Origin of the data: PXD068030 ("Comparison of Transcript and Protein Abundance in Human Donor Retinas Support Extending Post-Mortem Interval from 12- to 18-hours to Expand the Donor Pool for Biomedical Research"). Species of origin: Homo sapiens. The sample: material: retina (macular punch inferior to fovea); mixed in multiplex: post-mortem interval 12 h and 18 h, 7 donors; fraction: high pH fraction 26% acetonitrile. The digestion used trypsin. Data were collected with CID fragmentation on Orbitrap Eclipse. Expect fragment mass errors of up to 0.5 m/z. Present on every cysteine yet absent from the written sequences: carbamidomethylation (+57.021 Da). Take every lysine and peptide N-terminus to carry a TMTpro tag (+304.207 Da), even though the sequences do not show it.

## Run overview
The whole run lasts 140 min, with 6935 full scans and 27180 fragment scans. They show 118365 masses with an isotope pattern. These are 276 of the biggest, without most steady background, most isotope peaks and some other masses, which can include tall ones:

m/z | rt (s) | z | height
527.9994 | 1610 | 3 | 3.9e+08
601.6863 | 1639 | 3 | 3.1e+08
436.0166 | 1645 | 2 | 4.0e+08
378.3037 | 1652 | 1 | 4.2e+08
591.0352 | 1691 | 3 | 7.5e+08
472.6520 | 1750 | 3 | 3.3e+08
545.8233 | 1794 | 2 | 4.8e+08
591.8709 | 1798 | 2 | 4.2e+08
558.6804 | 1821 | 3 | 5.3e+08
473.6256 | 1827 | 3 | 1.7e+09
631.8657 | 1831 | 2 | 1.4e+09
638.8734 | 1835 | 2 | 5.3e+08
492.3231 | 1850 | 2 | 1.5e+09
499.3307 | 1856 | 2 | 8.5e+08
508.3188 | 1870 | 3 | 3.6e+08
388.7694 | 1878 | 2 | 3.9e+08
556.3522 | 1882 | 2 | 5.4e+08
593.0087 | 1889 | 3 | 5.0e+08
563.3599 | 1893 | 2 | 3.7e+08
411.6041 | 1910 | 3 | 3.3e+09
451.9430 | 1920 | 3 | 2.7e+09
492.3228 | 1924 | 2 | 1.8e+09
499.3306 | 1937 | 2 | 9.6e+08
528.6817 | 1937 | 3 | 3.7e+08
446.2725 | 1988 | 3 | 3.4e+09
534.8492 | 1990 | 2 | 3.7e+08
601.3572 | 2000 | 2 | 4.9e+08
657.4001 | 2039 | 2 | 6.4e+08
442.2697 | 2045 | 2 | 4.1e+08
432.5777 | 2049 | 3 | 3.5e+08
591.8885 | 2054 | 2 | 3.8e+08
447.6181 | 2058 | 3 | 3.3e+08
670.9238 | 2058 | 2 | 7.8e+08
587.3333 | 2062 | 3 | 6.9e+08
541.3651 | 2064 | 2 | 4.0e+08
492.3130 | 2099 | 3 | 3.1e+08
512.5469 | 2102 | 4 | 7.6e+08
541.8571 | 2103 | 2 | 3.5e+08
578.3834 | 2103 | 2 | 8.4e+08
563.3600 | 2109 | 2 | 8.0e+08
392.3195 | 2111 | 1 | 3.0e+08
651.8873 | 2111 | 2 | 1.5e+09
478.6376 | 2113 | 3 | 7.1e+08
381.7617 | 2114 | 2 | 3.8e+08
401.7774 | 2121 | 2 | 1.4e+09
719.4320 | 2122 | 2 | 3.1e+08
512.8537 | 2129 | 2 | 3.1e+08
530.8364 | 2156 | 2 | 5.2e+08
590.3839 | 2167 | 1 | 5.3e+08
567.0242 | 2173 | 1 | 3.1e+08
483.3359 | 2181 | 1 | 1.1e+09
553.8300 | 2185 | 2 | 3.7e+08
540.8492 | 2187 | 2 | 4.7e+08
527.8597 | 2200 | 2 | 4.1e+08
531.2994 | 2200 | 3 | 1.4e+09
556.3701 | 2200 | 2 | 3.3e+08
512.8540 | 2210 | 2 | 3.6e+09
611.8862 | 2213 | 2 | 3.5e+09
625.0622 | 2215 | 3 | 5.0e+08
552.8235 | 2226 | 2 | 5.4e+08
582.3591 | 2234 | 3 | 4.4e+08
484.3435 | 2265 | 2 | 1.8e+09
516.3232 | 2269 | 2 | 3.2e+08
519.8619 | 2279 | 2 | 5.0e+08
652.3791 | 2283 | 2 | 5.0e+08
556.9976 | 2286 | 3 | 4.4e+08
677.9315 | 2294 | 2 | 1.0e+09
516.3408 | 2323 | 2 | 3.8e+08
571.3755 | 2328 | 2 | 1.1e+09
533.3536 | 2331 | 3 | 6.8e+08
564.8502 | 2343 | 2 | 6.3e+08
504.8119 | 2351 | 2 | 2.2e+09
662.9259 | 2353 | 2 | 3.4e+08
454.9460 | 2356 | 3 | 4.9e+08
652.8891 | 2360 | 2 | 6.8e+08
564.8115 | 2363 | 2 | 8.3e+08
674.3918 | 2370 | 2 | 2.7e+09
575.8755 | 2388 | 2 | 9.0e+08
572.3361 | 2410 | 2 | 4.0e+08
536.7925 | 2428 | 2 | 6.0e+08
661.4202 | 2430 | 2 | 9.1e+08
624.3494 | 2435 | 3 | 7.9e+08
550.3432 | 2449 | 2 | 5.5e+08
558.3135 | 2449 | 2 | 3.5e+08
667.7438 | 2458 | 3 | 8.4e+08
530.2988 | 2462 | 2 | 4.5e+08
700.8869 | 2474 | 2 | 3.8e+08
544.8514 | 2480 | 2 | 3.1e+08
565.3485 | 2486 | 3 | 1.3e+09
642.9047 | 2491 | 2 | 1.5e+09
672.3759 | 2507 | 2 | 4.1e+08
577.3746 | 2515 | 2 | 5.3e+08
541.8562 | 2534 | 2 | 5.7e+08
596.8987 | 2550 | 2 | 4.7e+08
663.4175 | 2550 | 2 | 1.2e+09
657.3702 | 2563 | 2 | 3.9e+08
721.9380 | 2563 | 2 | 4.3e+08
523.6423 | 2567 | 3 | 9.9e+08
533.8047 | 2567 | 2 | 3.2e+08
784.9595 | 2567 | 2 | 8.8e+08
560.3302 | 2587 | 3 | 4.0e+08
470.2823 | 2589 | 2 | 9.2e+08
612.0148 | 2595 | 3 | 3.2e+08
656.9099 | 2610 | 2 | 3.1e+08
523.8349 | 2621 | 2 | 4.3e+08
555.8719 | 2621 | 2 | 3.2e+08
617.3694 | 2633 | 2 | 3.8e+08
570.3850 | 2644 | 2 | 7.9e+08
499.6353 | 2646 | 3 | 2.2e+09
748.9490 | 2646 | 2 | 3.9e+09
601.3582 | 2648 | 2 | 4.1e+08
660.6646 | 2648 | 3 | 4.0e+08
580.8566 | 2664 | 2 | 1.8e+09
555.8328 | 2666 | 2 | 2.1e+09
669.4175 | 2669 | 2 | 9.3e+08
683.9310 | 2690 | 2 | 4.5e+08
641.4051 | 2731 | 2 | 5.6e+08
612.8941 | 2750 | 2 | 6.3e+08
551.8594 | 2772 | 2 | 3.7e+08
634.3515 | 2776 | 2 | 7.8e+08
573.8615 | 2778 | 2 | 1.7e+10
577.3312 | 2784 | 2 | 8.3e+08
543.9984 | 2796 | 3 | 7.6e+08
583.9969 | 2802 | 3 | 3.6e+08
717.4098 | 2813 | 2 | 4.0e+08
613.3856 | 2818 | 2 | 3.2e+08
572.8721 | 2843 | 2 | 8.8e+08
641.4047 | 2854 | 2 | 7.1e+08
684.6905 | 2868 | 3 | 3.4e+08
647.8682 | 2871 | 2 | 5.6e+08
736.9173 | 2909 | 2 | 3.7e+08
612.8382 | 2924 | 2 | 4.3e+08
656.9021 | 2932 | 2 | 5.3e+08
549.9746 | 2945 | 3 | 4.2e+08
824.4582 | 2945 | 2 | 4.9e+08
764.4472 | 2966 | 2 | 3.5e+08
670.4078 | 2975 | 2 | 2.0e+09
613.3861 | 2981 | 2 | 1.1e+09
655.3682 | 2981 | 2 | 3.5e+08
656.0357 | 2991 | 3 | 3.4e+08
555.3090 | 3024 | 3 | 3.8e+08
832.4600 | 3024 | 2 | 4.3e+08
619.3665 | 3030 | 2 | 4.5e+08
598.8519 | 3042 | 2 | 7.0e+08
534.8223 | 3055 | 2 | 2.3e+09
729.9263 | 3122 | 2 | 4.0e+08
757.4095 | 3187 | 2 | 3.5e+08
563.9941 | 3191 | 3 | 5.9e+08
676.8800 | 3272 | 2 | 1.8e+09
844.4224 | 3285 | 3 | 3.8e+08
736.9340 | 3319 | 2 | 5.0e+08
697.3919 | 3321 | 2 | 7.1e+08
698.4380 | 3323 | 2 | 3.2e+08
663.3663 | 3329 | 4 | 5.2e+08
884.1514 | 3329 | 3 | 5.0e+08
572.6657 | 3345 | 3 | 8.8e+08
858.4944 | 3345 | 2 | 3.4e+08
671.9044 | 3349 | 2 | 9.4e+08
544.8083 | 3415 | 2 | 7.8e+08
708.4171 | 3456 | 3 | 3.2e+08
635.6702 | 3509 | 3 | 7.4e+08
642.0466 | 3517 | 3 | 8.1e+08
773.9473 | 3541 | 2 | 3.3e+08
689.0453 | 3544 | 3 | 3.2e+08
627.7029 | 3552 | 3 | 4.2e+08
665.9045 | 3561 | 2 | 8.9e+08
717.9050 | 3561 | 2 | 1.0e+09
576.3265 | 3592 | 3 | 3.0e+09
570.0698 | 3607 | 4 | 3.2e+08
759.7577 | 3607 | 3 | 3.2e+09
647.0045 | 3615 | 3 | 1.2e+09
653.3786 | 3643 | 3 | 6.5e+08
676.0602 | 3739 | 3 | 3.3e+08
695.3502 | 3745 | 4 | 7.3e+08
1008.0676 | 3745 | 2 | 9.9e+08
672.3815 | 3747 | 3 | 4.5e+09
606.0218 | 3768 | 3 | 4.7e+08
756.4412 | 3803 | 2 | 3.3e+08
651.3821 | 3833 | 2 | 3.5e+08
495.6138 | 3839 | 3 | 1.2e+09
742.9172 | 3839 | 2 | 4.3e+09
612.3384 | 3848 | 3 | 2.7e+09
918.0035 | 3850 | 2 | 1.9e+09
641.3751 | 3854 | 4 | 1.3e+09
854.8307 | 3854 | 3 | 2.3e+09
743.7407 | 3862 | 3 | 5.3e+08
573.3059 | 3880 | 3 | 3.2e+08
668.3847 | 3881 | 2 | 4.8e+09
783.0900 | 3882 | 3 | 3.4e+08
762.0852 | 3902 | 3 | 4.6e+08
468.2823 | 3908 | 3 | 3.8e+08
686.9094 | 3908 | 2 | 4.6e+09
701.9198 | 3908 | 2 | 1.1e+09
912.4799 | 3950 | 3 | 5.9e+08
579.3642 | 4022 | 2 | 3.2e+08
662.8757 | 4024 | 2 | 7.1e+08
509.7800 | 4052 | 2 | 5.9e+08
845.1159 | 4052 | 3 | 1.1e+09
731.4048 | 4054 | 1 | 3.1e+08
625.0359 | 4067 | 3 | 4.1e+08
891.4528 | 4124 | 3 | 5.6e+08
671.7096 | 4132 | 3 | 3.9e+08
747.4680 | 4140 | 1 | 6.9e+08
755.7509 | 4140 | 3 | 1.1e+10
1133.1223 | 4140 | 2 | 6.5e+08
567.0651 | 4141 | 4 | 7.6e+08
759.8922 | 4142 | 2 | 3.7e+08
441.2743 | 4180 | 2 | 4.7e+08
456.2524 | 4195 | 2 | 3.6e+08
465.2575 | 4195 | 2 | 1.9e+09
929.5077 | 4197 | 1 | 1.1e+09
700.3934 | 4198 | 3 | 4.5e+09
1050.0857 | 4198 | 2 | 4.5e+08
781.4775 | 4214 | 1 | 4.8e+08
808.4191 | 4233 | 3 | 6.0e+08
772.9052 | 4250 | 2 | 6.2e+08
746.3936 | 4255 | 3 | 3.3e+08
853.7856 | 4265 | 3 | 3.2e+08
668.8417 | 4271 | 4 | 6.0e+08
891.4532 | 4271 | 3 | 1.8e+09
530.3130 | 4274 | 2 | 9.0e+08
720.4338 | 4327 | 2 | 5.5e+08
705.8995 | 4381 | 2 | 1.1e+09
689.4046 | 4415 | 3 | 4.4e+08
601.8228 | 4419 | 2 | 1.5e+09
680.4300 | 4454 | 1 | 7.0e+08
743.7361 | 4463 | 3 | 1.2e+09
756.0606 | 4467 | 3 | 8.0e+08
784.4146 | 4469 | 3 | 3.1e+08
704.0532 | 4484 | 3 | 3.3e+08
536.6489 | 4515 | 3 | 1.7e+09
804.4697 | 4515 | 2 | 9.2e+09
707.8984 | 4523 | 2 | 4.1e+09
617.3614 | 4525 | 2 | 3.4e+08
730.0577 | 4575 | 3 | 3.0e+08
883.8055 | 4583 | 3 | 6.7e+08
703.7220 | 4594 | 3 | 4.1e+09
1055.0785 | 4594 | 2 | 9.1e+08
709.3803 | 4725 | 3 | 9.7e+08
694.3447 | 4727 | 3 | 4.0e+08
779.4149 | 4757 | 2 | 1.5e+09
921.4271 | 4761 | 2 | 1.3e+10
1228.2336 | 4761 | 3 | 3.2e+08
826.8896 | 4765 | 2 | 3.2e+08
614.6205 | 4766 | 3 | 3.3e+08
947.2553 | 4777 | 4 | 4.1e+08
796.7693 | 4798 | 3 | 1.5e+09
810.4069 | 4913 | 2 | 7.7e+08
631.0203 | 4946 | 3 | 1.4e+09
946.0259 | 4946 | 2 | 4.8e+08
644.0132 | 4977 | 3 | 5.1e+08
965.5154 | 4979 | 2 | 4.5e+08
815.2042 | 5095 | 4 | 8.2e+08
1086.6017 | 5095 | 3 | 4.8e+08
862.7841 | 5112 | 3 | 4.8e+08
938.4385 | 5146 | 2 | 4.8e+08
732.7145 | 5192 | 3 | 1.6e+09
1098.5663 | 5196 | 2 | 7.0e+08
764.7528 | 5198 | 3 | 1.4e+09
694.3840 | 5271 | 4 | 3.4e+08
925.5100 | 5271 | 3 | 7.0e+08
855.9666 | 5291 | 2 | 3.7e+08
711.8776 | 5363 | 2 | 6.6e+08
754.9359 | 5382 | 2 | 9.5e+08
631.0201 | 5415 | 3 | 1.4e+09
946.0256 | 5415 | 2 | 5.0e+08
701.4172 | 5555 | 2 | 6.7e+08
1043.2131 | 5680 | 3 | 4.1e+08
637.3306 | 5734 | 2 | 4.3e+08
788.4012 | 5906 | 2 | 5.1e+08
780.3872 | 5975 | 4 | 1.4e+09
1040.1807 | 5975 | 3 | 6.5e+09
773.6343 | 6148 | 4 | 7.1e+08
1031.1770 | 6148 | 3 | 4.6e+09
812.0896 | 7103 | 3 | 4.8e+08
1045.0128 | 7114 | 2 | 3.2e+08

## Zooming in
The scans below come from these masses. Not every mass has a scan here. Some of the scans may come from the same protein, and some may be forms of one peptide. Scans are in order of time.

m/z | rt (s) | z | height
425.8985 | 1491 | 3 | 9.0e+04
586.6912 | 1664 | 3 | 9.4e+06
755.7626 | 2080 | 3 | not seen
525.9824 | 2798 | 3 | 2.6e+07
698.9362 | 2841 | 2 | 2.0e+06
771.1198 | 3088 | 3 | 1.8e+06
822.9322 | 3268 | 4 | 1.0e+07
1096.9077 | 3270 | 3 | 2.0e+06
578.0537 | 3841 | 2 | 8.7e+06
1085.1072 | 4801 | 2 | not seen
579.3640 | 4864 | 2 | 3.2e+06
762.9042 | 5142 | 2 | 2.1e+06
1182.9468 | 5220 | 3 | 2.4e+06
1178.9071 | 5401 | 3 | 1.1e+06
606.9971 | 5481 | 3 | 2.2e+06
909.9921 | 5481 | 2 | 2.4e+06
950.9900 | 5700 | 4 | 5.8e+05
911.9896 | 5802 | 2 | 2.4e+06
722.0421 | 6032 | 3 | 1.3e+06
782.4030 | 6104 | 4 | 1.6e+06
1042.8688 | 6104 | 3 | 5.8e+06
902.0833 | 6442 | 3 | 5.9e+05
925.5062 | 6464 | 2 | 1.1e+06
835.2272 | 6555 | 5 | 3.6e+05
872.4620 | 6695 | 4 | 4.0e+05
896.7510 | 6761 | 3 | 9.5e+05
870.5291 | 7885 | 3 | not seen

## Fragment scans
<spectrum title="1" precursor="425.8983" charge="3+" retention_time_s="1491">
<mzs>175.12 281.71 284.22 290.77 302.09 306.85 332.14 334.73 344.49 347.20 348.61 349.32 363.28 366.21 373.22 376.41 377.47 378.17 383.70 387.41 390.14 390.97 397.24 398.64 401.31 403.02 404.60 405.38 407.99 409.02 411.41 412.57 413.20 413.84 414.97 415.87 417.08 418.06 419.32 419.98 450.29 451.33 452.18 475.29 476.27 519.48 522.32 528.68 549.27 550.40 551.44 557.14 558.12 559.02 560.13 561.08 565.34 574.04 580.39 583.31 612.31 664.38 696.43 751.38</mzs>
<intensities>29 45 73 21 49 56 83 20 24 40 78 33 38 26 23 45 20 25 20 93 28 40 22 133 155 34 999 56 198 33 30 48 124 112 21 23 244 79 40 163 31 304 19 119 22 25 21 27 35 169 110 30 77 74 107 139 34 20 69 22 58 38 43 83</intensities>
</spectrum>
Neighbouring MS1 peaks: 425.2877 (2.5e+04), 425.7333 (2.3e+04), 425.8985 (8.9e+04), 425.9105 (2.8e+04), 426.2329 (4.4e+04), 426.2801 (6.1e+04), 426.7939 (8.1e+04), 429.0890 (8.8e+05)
Best match: LM[Oxidation]VHGNER (confidence 45%); alternatively other (confidence 55%)
Fragment annotation: 175.12 y1, 475.29 y4, 612.31 y5, 565.34 b2, 664.38 b3, 401.31 b4++, 419.98 precursor-H2O+++, 476.27 y4 isotope

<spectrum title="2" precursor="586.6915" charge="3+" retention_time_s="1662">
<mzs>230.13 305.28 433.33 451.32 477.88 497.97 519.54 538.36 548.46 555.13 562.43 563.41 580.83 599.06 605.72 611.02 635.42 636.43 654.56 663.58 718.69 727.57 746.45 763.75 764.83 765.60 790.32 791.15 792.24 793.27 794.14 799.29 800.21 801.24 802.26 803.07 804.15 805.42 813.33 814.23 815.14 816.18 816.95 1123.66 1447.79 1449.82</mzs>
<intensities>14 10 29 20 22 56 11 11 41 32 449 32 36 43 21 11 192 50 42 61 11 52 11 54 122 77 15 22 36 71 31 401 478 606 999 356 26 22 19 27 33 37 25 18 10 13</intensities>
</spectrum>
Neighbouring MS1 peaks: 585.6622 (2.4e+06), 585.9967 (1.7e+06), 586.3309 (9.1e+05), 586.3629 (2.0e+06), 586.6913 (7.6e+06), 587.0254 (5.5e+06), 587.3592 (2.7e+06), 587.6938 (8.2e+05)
Best match: QEKEPSK (confidence 99%)
Fragment annotation: 635.42 y3, 764.83 y4, 599.06 y5++, 663.58 y6++, 433.33 b1, 497.97 b3++, 1123.66 b4, 562.43 b2 or b4++, 580.83 precursor-H2O+++, 636.43 y3 isotope

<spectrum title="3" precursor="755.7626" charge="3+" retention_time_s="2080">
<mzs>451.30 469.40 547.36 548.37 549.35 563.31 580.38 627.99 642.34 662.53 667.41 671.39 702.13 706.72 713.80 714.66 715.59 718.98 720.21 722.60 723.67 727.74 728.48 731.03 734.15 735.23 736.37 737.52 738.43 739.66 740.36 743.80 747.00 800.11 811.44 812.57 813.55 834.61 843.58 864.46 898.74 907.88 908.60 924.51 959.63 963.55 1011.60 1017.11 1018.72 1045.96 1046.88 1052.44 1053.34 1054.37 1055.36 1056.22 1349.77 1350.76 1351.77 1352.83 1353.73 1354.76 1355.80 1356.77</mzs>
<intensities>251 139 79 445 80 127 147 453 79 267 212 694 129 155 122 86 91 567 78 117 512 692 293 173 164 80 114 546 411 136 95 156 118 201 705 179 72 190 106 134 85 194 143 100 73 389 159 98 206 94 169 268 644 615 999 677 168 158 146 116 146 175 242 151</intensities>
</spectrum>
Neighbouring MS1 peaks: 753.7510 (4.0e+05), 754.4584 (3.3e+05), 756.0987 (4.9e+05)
Best match: KAESTESIGSSEK (confidence 99%)
Fragment annotation: 451.30 y1, 580.38 y2, 667.41 y3, 811.44 y5, 924.51 y6, 1011.60 y7, 737.52 b1, 469.40 b3++, 627.99 b6++, 671.39 b7++, 727.74 b8++, 800.11 b10++, 843.58 b11++, 907.88 b12++, 736.37 y4-H2O, 662.53 b7-H2O++, 718.98 b8-H2O++, 834.61 b11-H2O++, 563.31 b5++ or y2-NH3, 812.57 y5 isotope

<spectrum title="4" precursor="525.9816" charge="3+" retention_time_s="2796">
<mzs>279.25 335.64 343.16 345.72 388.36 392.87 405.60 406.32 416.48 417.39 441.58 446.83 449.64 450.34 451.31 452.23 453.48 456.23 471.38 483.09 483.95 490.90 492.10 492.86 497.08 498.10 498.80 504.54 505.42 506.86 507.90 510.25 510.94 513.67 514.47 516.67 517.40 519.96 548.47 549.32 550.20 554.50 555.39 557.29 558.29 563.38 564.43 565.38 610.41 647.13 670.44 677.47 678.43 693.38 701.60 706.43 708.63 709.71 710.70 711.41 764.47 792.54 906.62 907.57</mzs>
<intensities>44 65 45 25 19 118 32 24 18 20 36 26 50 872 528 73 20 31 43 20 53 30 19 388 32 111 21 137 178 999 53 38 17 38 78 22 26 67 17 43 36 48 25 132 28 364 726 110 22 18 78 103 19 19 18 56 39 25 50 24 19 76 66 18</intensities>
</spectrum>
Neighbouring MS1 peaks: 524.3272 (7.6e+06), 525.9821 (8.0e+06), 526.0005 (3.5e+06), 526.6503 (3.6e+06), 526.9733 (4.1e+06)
Best match: DHINDIIK (confidence 98%)
Fragment annotation: 451.31 y1, 564.43 y2, 677.47 y3, 792.54 y4, 906.62 y5, 557.29 b2, 670.44 b3, 392.87 b4++, 450.34 b5++, 506.86 b6++, 563.38 b7++, 498.10 b6-H2O++ or b6-NH3++, 452.23 y1 isotope, 558.29 b2 isotope, 565.38 y2 isotope, 678.43 y3 isotope, 907.57 y5 isotope

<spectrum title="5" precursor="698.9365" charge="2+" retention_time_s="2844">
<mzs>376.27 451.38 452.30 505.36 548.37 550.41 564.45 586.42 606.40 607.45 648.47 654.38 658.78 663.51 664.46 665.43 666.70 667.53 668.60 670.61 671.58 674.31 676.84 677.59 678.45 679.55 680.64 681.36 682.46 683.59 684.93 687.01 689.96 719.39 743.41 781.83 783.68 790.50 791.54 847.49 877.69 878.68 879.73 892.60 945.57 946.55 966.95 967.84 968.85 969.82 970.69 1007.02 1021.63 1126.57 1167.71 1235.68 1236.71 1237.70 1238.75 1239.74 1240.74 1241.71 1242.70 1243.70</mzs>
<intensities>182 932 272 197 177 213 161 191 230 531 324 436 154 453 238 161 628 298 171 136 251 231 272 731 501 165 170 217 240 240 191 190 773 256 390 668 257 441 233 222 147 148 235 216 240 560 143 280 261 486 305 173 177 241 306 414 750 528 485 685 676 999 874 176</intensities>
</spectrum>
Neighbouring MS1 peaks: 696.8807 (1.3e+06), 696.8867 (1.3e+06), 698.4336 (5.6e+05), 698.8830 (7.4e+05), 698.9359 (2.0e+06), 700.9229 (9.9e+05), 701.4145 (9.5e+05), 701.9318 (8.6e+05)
Best match: AETLAGVK (confidence 99%)
Fragment annotation: 451.38 y1, 550.41 y2, 607.45 y3, 678.45 y4, 791.54 y5, 892.60 y6, 1021.63 y7, 376.27 b1, 505.36 b2, 606.40 b3, 719.39 b4, 790.50 b5, 847.49 b6, 946.55 b7, 689.96 precursor-H2O++, 452.30 y1 isotope, 679.55 y4 isotope

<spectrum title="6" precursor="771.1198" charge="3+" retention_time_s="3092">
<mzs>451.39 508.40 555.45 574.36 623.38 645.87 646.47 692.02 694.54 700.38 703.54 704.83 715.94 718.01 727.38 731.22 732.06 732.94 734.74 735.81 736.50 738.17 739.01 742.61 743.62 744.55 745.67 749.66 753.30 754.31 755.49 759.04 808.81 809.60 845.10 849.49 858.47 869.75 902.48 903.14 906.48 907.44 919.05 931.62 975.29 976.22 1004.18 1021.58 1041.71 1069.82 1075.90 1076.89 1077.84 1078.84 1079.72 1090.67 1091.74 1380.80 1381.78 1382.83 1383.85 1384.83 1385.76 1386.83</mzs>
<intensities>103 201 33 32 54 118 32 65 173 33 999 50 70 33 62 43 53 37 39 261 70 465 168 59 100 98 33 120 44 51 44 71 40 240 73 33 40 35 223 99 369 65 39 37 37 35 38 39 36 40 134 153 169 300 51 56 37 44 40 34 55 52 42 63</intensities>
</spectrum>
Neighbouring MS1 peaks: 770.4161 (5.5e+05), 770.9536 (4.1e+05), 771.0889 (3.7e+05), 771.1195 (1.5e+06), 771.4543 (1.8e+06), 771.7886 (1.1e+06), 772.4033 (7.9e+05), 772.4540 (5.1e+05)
Best match: GIVNAVKDPDAN[Deamidated]GK (confidence 99%)
Fragment annotation: 451.39 y1, 508.40 y2, 623.38 y3, 694.54 y4, 906.48 y6, 1021.58 y7, 727.38 y8++, 869.75 y11++, 919.05 y12++, 574.36 b3, 858.47 b6, 645.87 b7++, 703.54 b8++, 845.10 b11++, 902.48 b12++, 809.60 y5 or b10++, 907.44 y6 isotope

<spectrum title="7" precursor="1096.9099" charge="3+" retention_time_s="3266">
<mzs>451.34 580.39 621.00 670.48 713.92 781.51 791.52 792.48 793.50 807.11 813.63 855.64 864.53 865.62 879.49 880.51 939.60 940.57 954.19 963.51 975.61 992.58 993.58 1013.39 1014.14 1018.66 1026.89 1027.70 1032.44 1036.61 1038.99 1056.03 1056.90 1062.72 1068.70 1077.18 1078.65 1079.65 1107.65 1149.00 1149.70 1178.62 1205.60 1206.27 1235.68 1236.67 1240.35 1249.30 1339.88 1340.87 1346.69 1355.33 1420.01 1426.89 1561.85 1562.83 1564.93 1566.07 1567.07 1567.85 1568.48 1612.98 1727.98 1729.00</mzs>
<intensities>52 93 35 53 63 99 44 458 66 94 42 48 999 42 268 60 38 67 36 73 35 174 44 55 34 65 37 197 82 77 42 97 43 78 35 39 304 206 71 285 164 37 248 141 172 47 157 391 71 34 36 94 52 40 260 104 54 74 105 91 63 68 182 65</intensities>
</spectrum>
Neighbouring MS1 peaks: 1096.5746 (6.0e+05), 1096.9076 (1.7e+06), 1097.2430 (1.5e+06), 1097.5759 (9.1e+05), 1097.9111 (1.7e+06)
Best match: LKETCVSGEDPTQGADLSPDEK (confidence 99%)
Fragment annotation: 451.34 y1, 580.39 y2, 792.48 y4, 879.49 y5, 992.58 y6, 1107.65 y7, 1178.62 y8, 1235.68 y9, 1561.85 y12, 781.51 y12++, 621.00 b5++, 1339.88 b6, 670.48 b6++, 1426.89 b7, 713.92 b7++, 1612.98 b9, 807.11 b9++, 1727.98 b10, 864.53 b10++, 963.51 b12++, 1027.70 b13++, 1056.03 b14++, 1149.00 b16++, 1205.60 b17++, 1249.30 b18++, 1355.33 b20++, 1420.01 b21++, 1062.72 b4-H2O, 1018.66 b13-H2O++, 1240.35 b18-H2O++, 793.50 y4 isotope, 880.51 y5 isotope, 993.58 y6 isotope, 1236.67 y9 isotope, 1340.87 b6 isotope, 1562.83 y12 isotope, 1729.00 b10 isotope

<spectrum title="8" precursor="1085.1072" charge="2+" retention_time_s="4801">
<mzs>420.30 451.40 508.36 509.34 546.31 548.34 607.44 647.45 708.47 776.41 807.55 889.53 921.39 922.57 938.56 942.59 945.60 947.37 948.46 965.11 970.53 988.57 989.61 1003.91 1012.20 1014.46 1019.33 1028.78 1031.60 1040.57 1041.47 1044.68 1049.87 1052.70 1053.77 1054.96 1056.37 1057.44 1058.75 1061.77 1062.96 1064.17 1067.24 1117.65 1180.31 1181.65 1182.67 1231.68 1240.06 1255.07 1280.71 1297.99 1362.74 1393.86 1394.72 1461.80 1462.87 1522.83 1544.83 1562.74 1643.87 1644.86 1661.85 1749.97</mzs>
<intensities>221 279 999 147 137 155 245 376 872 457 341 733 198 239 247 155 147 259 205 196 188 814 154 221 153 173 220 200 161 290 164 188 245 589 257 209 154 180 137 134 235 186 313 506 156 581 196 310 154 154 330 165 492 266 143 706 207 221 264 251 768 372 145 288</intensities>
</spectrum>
Best match: DQVELVENMVTVGK (confidence 99%)
Fragment annotation: 451.40 y1, 508.36 y2, 607.44 y3, 708.47 y4, 807.55 y5, 938.56 y6, 1052.70 y7, 1181.65 y8, 1280.71 y9, 1393.86 y10, 1522.83 y11, 1749.97 y13, 420.30 b1, 548.34 b2, 647.45 b3, 776.41 b4, 889.53 b5, 988.57 b6, 1117.65 b7, 1231.68 b8, 1362.74 b9, 1461.80 b10, 1562.74 b11, 1661.85 b12, 970.53 b6-H2O, 1544.83 b11-H2O, 1643.87 b12-H2O, 509.34 y2 isotope, 989.61 b6 isotope, 1053.77 y7 isotope, 1182.67 y8 isotope, 1394.72 y10 isotope, 1462.87 b10 isotope, 1644.86 b12-H2O isotope

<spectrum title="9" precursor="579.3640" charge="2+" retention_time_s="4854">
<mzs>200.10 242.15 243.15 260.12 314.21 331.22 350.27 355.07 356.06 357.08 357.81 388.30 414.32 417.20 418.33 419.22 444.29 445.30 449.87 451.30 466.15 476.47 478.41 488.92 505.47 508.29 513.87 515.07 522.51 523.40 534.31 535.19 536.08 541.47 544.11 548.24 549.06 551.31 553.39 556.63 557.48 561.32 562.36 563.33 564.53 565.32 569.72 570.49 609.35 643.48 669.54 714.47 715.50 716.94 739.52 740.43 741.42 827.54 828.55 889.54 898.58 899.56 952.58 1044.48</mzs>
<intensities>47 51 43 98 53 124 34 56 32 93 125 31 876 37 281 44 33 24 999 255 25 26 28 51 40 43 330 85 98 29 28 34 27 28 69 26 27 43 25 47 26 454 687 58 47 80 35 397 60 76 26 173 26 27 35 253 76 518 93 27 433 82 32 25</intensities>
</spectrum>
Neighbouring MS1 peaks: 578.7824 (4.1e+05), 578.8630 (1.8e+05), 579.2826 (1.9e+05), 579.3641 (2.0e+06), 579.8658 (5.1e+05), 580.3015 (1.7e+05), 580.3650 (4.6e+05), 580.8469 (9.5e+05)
Best match: IPQAIAQL (confidence 99%)
Fragment annotation: 260.12 y2, 331.22 y3, 444.29 y4, 740.43 y7, 418.33 b1, 714.47 b4, 827.54 b5, 898.58 b6, 242.15 y2-H2O, 314.21 y3-NH3, 570.49 precursor-H2O++, 419.22 b1 isotope, 715.50 b4 isotope, 741.42 y7 isotope, 828.55 b5 isotope, 899.56 b6 isotope

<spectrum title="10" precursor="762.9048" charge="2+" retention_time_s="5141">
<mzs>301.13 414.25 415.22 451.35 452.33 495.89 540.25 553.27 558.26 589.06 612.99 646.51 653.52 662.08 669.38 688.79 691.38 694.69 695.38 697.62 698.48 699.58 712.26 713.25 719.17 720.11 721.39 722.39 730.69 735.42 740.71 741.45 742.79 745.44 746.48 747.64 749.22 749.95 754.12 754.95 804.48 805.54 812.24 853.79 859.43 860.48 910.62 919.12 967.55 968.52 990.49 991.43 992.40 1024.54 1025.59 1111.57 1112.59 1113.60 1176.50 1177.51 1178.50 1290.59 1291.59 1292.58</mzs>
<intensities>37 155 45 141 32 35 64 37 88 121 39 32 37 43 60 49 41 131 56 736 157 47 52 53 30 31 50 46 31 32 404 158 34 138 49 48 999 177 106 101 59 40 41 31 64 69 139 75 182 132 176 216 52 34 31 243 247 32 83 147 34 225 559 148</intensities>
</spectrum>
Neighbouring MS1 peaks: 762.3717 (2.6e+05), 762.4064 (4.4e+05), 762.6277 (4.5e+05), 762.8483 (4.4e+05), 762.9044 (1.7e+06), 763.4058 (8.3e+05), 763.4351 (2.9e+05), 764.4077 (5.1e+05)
Best match: AWELYGSPNAL (confidence 80%); alternatively other (confidence 20%)
Fragment annotation: 414.25 y4, 558.26 y6, 721.39 y7, 691.38 b3, 804.48 b4, 967.55 b5, 1024.54 b6, 1111.57 b7, 540.25 y6-H2O, 754.12 precursor-H2O++, 415.22 y4 isotope, 968.52 b5 isotope

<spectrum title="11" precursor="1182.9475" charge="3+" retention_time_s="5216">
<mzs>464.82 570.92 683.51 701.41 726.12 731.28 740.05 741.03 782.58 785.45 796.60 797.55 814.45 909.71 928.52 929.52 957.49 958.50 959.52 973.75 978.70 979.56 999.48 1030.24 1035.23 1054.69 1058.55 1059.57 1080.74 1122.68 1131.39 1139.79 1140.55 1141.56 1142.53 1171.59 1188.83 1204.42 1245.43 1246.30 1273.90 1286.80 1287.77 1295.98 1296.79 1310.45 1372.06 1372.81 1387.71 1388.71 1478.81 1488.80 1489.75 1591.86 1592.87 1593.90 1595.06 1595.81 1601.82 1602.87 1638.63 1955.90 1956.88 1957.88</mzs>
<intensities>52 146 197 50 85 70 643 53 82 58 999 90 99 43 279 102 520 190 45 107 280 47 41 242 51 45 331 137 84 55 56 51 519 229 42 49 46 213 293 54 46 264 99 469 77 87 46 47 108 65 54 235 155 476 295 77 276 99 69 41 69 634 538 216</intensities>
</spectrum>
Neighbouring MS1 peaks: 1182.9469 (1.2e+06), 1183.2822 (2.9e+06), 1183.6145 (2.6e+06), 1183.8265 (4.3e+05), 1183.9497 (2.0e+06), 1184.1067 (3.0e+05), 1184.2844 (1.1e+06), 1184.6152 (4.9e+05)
Best match: MQHLNPDPQLIPEQITTDITPECLVSPR (confidence 99%)
Fragment annotation: 731.28 y6, 957.49 y8, 1058.55 y9, 1171.59 y10, 1387.71 y12, 1601.82 y14, 1955.90 y17, 978.70 y17++, 1035.23 y18++, 1204.42 y21++, 1310.45 y23++, 701.41 b3, 814.45 b4, 928.52 b5, 464.82 b5++, 1140.55 b7, 570.92 b7++, 683.51 b9++, 1478.81 b10, 740.05 b10++, 1591.86 b11, 796.60 b11++, 909.71 b13++, 973.75 b14++, 1030.24 b15++, 1080.74 b16++, 1131.39 b17++, 1188.83 b18++, 1245.43 b19++, 1295.98 b20++, 1595.06 b25++, 1638.63 b26++, 1286.80 b20-H2O++ or y11, 1488.80 y13 or b23++, 929.52 b5 isotope, 958.50 y8 isotope, 1059.57 y9 isotope, 1141.56 b7 isotope, 1388.71 y12 isotope, 1592.87 b11 isotope, 1602.87 y14 isotope, 1956.88 y17 isotope

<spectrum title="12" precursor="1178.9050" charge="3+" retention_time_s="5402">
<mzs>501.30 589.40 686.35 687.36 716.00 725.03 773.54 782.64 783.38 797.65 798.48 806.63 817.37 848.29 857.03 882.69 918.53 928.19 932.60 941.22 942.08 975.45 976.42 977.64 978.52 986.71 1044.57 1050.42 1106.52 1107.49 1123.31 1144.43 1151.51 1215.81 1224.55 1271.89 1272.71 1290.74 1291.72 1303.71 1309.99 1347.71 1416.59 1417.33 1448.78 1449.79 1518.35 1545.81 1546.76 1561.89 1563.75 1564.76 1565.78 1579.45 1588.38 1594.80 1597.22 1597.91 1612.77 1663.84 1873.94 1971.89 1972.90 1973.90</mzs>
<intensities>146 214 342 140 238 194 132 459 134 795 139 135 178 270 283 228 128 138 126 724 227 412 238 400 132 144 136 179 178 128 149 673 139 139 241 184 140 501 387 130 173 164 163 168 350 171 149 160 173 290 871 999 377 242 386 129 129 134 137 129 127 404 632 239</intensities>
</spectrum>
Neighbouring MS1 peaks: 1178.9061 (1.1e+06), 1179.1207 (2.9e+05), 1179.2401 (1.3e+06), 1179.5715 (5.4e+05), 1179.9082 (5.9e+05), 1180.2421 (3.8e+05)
Best match: IEEATEEALGTYTCVPYNTLGTMGQSAPAR (confidence 90%)
Fragment annotation: 501.30 y5, 686.35 y7, 817.37 y8, 918.53 y9, 975.45 y10, 1303.71 y13, 1563.75 y15, 782.64 y15++, 1123.31 y21++, 1106.52 b7, 589.40 b8++, 1290.74 b9, 1347.71 b10, 1448.78 b11, 806.63 b12++, 857.03 b13++, 1971.89 b15, 986.71 b15++, 1224.55 b19++, 1597.22 b27++, 1546.76 y15-NH3, 773.54 y15-H2O++, 725.03 b11++ or y14-H2O++, 977.64 b15-H2O++ or b6, 687.36 y7 isotope, 976.42 y10 isotope, 1107.49 b7 isotope, 1291.72 b9 isotope, 1449.79 b11 isotope, 1564.76 y15 isotope

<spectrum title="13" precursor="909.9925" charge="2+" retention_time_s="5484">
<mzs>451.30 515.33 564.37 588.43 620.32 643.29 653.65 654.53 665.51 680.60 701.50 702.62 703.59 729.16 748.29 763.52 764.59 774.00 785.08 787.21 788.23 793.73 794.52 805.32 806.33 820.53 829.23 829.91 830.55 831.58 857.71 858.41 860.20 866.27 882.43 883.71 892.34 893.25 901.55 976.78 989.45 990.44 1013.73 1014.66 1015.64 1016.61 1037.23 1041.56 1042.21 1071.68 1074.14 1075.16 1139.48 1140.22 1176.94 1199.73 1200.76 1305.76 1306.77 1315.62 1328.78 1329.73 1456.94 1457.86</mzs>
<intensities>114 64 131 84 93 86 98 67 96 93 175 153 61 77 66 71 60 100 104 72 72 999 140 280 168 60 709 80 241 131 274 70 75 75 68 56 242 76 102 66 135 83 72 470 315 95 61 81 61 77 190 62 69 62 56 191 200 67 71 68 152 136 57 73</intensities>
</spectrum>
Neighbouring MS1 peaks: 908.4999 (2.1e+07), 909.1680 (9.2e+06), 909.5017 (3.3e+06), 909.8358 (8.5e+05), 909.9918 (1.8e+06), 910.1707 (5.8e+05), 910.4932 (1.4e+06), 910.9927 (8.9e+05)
Best match: GLLLEALGQEQEAGS (confidence 99%)
Fragment annotation: 620.32 y6, 748.29 y7, 805.32 y8, 989.45 y10, 1457.86 y14, 588.43 b3, 701.50 b4, 830.55 b5, 901.55 b6, 1014.66 b7, 1071.68 b8, 1199.73 b9, 1328.78 b10, 1456.94 b11, 788.23 y8-NH3, 883.71 b6-H2O, 806.33 y8 isotope, 831.58 b5 isotope, 990.44 y10 isotope, 1015.64 b7 isotope, 1329.73 b10 isotope

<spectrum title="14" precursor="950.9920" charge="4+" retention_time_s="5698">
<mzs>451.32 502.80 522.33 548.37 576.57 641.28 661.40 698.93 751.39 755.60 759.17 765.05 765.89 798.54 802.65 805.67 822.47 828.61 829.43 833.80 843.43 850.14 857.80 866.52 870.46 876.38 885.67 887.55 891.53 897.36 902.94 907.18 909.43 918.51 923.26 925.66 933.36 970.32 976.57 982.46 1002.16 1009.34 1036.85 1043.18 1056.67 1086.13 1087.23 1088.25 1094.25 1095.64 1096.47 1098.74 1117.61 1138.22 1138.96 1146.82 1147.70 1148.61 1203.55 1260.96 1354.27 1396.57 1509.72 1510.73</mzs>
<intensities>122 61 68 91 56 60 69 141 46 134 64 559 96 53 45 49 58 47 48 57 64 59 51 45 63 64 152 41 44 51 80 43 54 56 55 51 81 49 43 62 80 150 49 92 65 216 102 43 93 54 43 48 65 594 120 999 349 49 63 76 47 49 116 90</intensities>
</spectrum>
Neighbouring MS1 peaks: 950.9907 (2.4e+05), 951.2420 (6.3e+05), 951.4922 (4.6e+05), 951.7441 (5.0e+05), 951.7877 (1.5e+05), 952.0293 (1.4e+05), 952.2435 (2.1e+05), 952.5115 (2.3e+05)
Best match: WMEACLGEDLPPTTELEEGLRN[Deamidated]GVYLAK (confidence 35%); alternatively WMEACLGEDLPPTTELEEGLRNGVYLAK as its M+1 isotope (confidence 5%); alternatively other (confidence 60%)
Fragment annotation under the best match: 451.32 y1, 522.33 y2, 798.54 y4, 1146.82 y18++, 765.05 y18+++, 1260.96 y20++, 751.39 b3, 822.47 b4, 982.46 b5, 1095.64 b6, 548.37 b6++, 1396.57 b9, 1509.72 b10, 755.60 b10++, 1138.96 b17++, 1096.47 b6 isotope, 1510.73 b10 isotope

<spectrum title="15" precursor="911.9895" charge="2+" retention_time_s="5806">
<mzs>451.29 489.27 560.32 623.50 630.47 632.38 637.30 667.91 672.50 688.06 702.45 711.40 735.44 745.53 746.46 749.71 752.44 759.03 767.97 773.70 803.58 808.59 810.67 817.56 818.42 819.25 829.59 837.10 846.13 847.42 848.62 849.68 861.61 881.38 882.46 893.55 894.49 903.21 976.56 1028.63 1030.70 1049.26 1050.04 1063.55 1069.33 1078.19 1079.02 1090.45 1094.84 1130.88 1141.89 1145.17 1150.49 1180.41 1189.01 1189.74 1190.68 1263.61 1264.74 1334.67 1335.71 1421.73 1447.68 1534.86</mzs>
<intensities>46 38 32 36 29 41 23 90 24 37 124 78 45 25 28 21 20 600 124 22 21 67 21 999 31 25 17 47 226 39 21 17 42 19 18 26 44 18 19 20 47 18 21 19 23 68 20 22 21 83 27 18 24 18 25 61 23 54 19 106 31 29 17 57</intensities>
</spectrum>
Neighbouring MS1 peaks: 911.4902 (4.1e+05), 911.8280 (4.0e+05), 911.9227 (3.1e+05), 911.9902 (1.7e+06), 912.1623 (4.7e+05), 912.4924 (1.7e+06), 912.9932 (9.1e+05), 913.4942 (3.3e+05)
Best match: ALGSDLDSSLASLVGN (confidence 90%)
Fragment annotation: 560.32 y6, 847.42 y9, 861.61 b6, 976.56 b7, 1063.55 b8, 1150.49 b9, 1263.61 b10, 1421.73 b12, 1534.86 b13, 1334.67 y14 or b11, 1264.74 b10 isotope

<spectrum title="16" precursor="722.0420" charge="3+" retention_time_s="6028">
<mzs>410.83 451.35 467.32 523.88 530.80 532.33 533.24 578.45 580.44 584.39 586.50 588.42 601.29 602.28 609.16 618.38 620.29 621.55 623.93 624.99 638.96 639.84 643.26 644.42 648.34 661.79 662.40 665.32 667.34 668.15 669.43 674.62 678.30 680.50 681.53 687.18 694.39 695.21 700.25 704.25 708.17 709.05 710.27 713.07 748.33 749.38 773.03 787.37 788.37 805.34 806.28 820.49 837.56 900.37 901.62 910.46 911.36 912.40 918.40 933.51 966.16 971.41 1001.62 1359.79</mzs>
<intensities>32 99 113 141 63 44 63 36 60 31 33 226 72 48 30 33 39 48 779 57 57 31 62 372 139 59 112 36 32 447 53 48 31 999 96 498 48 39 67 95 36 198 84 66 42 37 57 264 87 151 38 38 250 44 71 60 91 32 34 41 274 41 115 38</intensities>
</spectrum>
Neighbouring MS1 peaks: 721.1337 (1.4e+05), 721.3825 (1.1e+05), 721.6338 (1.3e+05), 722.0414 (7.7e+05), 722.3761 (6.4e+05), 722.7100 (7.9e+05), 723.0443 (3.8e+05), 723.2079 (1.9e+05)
Against scan 13, the neutral mass is about 345.13 Da heavier. Shared peaks include that scan's y6, y7 and y8. Shifted by that mass: scan 13's b3 to 933.51 (b6 here), b7 to 1359.79 (b10 here).
Best match: TPM[Oxidation]GLLLEALGQEQEAGS (confidence 90%)
Fragment annotation: 620.29 y6, 748.33 y7, 805.34 y8, 918.40 y9, 820.49 b5, 933.51 b6, 467.32 b6++, 523.88 b7++, 588.42 b8++, 623.93 b9++, 1359.79 b10, 680.50 b10++, 709.05 b11++, 773.03 b12++, 837.56 b13++, 966.16 b15++, 1001.62 b16++, 787.37 y8-H2O, 788.37 y8-H2O isotope, 806.28 y8 isotope

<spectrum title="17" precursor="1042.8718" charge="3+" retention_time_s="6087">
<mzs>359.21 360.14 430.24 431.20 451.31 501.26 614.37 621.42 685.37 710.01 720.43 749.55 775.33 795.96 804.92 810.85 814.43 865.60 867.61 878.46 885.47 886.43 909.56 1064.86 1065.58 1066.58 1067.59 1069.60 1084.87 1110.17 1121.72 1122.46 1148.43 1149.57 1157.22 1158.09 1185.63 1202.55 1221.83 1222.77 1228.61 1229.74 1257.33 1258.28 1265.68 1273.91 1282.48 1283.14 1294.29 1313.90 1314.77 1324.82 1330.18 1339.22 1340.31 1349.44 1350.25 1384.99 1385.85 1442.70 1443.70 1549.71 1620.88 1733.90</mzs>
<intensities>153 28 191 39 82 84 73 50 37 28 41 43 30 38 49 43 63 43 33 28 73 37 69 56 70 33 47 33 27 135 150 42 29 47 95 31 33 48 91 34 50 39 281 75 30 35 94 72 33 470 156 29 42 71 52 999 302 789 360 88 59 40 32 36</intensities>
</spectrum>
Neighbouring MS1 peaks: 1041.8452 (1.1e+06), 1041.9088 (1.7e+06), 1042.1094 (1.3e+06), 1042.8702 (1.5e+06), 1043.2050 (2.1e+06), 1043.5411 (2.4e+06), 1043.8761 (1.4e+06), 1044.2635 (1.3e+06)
Best match: ATFAGLYSLDVGEEGDQAIAEALAAPSR (confidence 90%)
Fragment annotation: 359.21 y3, 430.24 y4, 501.26 y5, 614.37 y6, 885.47 y9, 1069.60 y11, 865.60 b6, 1228.61 b9, 1442.70 b11, 1121.72 b19++, 1157.22 b20++, 1221.83 b21++, 1257.33 b22++, 1313.90 b23++, 1349.44 b24++, 1384.99 b25++, 360.14 y3 isotope, 431.20 y4 isotope, 886.43 y9 isotope, 1229.74 b9 isotope, 1443.70 b11 isotope

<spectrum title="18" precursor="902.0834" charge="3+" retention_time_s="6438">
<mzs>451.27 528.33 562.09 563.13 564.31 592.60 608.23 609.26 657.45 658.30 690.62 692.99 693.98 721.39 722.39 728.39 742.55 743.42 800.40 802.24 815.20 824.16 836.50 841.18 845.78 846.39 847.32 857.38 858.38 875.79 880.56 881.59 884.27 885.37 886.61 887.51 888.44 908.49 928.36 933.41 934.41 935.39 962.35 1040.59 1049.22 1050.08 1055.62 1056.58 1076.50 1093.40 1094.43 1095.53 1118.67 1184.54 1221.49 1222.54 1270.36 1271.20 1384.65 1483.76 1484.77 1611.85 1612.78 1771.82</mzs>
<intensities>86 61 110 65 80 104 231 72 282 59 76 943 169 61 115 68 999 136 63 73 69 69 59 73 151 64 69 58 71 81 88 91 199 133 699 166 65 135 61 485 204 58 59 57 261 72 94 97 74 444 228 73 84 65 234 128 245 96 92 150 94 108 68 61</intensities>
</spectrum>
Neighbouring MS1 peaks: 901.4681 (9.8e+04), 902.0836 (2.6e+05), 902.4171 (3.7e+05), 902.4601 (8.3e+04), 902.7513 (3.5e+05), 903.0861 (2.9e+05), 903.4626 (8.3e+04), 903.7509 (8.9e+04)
Best match: QFAAWFEEAVQCPDIGEANAM[Oxidation] (confidence 99%)
Fragment annotation: 608.23 y6, 721.39 y7, 933.41 y9, 1093.40 y10, 1221.49 y11, 722.39 b4, 908.49 b5, 1055.62 b6, 528.33 b6++, 1184.54 b7, 657.45 b8++, 1384.65 b9, 692.99 b9++, 1483.76 b10, 742.55 b10++, 1611.85 b11, 1771.82 b12, 886.61 b12++, 1049.22 b15++, 1270.36 b20++, 880.56 a5, 609.26 y6 isotope, 934.41 y9 isotope, 1094.43 y10 isotope, 1222.54 y11 isotope, 1484.77 b10 isotope, 1612.78 b11 isotope

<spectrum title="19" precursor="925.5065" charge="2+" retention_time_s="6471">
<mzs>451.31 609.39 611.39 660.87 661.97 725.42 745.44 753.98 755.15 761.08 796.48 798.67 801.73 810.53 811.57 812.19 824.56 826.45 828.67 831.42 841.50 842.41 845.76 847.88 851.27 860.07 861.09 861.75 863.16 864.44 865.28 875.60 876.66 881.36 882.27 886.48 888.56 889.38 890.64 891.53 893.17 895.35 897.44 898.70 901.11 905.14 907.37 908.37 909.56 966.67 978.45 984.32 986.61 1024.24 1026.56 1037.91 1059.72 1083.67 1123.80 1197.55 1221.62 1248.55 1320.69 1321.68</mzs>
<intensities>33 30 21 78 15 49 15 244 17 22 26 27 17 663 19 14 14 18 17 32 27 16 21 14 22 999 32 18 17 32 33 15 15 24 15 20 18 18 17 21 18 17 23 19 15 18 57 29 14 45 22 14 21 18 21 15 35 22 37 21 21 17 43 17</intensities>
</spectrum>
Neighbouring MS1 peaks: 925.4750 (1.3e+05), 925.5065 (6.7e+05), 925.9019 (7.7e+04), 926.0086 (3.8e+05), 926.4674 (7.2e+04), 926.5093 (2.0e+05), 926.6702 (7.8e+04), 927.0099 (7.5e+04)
Best match: FALNNPEMVEGLVL (confidence 90%)
Fragment annotation: 986.61 y9, 864.44 b5, 1221.62 b8, 1320.69 b9, 753.98 b11++, 611.39 y6-H2O, 1083.67 y10-NH3, 1197.55 y11-NH3, 1321.68 b9 isotope

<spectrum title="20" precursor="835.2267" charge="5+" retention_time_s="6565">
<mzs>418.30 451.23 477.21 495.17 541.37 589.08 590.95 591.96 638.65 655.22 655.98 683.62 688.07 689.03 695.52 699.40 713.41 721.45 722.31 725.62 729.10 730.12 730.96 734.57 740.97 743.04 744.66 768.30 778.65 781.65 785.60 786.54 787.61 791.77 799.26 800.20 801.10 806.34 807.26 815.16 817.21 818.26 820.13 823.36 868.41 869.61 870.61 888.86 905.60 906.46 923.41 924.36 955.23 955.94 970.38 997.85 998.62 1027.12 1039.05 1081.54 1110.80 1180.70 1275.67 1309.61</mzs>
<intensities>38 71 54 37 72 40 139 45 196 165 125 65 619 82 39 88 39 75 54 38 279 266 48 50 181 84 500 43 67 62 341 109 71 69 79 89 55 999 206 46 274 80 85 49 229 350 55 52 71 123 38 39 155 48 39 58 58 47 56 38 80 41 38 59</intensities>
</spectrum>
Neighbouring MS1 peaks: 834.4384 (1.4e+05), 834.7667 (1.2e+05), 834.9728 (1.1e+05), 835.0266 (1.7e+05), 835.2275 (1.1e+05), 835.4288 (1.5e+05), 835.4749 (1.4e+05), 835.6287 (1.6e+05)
Best match: IFEEEEVEFISVPVPEFADSDPANIVHDFNK as its M+1 isotope (confidence 65%); alternatively IFEEEEVEFISVPVPEFADSDPANIVHDFN[Deamidated]K (confidence 25%); alternatively IFEEEEVEFISVPVPEFADSDPAN[Deamidated]IVHDFNK (confidence 5%)
Deamidation and a 13C precursor both add about 1 Da.
Fragment annotation under the best match: 451.23 y1, 1110.80 y17++, 740.97 y17+++, 806.34 y19+++, 868.41 y21+++, 955.23 y23+++, 418.30 b1, 823.36 b4, 1081.54 b6, 1180.70 b7, 590.95 b7++, 1309.61 b8, 729.10 b9++, 785.60 b10++

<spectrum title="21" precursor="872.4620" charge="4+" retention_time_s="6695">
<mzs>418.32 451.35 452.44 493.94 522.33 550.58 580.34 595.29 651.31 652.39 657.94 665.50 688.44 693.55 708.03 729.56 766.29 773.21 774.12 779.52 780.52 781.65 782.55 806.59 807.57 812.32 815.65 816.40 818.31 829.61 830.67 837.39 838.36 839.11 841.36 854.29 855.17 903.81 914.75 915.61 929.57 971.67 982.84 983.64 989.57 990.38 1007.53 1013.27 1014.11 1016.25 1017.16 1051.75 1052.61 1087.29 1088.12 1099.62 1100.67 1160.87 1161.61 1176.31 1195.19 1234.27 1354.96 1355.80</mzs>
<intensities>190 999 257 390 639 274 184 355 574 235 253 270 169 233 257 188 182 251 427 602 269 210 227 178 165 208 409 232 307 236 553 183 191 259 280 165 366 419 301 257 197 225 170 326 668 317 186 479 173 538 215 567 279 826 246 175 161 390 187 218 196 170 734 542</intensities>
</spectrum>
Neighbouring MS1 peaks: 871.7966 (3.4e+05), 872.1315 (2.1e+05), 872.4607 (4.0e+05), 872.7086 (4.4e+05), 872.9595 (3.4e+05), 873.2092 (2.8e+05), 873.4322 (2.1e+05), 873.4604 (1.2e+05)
Best match: IAAQLQGIEADMLDQEAAFM[Oxidation]QIQEAK (confidence 90%)
Fragment annotation: 451.35 y1, 522.33 y2, 651.31 y3, 779.52 y4, 657.94 y8++, 693.55 y9++, 914.75 y13++, 971.67 y14++, 418.32 b1, 688.44 b4, 929.57 b6, 1099.62 b8, 1016.25 b16++, 1051.75 b17++, 1087.29 b18++, 1160.87 b19++, 1234.27 b20++, 1354.96 b22++, 452.44 y1 isotope, 652.39 y3 isotope, 780.52 y4 isotope

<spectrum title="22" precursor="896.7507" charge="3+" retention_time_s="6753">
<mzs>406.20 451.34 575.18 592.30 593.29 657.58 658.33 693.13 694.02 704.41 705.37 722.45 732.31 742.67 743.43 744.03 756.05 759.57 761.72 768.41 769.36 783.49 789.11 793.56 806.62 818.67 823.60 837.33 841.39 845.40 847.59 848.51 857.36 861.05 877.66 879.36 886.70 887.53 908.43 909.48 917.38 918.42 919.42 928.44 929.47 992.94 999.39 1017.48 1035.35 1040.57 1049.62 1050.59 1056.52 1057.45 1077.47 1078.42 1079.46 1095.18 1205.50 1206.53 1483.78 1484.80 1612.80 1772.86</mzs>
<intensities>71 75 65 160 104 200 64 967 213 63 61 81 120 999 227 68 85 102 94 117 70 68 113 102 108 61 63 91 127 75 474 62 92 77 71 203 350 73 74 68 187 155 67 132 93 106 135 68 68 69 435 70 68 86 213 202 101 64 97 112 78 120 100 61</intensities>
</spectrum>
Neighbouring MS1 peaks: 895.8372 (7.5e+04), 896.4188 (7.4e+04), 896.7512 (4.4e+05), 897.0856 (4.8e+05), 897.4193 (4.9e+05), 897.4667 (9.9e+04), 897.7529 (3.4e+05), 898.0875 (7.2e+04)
Relative to scan 18, this peptide measures about 16.00 Da lighter. Recurring here: scan 18's b4, b5, b8++, b9++, b10, b10++ and b12++. Moved by the same mass: that scan's y6 to 592.30, y9 to 917.38, y10 to 1077.47, y11 to 1205.50.
Best match: QFAAWFEEAVQCPDIGEANAM (confidence 90%)
Fragment annotation: 406.20 y4, 592.30 y6, 917.38 y9, 1077.47 y10, 1205.50 y11, 722.45 b4, 908.43 b5, 657.58 b8++, 693.13 b9++, 1483.78 b10, 742.67 b10++, 806.62 b11++, 886.70 b12++, 992.94 b14++, 575.18 y6-NH3, 744.03 y14-H2O++, 704.41 b4-H2O, 877.66 b12-H2O++

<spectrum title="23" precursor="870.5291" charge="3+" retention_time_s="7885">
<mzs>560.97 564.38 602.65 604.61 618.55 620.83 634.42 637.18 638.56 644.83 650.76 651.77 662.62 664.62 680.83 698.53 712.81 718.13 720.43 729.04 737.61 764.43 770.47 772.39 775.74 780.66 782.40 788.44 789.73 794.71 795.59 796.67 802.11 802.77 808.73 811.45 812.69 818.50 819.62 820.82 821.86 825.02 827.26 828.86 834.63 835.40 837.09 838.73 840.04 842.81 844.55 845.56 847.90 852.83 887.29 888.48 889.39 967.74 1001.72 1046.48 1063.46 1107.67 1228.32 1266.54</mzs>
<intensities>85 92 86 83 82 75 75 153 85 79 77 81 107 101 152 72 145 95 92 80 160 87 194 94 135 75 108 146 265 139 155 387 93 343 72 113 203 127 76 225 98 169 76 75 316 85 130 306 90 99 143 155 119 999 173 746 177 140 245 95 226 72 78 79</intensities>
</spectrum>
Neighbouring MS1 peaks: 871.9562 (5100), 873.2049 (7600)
Best match: unknown

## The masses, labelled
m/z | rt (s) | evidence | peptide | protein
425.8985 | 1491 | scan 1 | LM[Oxidation]VHGNER (only a guess) | SNAP91, if the peptide is right
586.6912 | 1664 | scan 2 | QEKEPSK | AKAP12
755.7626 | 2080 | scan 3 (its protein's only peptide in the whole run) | KAESTESIGSSEK | UPF3B (rests on one peptide)
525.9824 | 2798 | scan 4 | DHINDIIK | IQGAP1
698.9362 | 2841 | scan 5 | AETLAGVK | AKAP12
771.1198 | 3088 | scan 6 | GIVNAVKDPDAN[Deamidated]GK | NDUFA9
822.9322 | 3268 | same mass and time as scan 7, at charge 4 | LKETCVSGEDPTQGADLSPDEK | AKAP12
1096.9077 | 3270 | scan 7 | LKETCVSGEDPTQGADLSPDEK | AKAP12
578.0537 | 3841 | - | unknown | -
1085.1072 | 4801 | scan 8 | DQVELVENMVTVGK | HINT3
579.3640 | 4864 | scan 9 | IPQAIAQL | NDUFA9
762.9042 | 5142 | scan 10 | AWELYGSPNAL (uncertain) | GSS, if the peptide is right
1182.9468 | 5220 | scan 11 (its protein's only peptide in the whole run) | MQHLNPDPQLIPEQITTDITPECLVSPR | FERMT2 (rests on one peptide)
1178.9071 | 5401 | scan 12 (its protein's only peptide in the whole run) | IEEATEEALGTYTCVPYNTLGTMGQSAPAR | IGSF9B (rests on one peptide)
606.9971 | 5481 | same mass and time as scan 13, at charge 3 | GLLLEALGQEQEAGS | PRAF2
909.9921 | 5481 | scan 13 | GLLLEALGQEQEAGS | PRAF2
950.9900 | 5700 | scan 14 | WMEACLGEDLPPTTELEEGLRN[Deamidated]GVYLAK (only a guess) | IQGAP1, if the peptide is right
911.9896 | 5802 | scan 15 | ALGSDLDSSLASLVGN | SNAP91
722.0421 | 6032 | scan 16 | TPM[Oxidation]GLLLEALGQEQEAGS | PRAF2
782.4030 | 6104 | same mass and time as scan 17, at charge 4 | ATFAGLYSLDVGEEGDQAIAEALAAPSR | GSS
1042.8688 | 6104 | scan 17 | ATFAGLYSLDVGEEGDQAIAEALAAPSR | GSS
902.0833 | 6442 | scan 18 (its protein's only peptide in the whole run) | QFAAWFEEAVQCPDIGEANAM[Oxidation] | PNPO (rests on one peptide)
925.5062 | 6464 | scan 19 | FALNNPEMVEGLVL | NDRG1
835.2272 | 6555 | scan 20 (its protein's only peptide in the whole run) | IFEEEEVEFISVPVPEFADSDPANIVHDFNK as its M+1 isotope (uncertain) | ITM2B (rests on one peptide)
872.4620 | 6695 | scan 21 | IAAQLQGIEADMLDQEAAFM[Oxidation]QIQEAK | GOLGA3
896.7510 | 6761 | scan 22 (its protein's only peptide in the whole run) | QFAAWFEEAVQCPDIGEANAM | PNPO (rests on one peptide)
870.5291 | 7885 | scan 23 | unknown | -

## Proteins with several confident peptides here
- Scans 2, 5 and 7: 3 peptides of A-kinase anchor protein 12 (AKAP12, Q02952). These scans cover residues 273-279, 466-487 and 1141-1148 of its 1782 residues.
- Scans 6 and 9: 2 peptides of NADH dehydrogenase [ubiquinone] 1 alpha subcomplex subunit 9, mitochondrial (NDUFA9, Q16795). These scans cover residues 148-155 and 248-261 of its 377 residues.
- Scans 13 and 16: 2 peptides of PRA1 family protein 2 (PRAF2, O60831). These scans cover residues 161-178 of its 178 residues.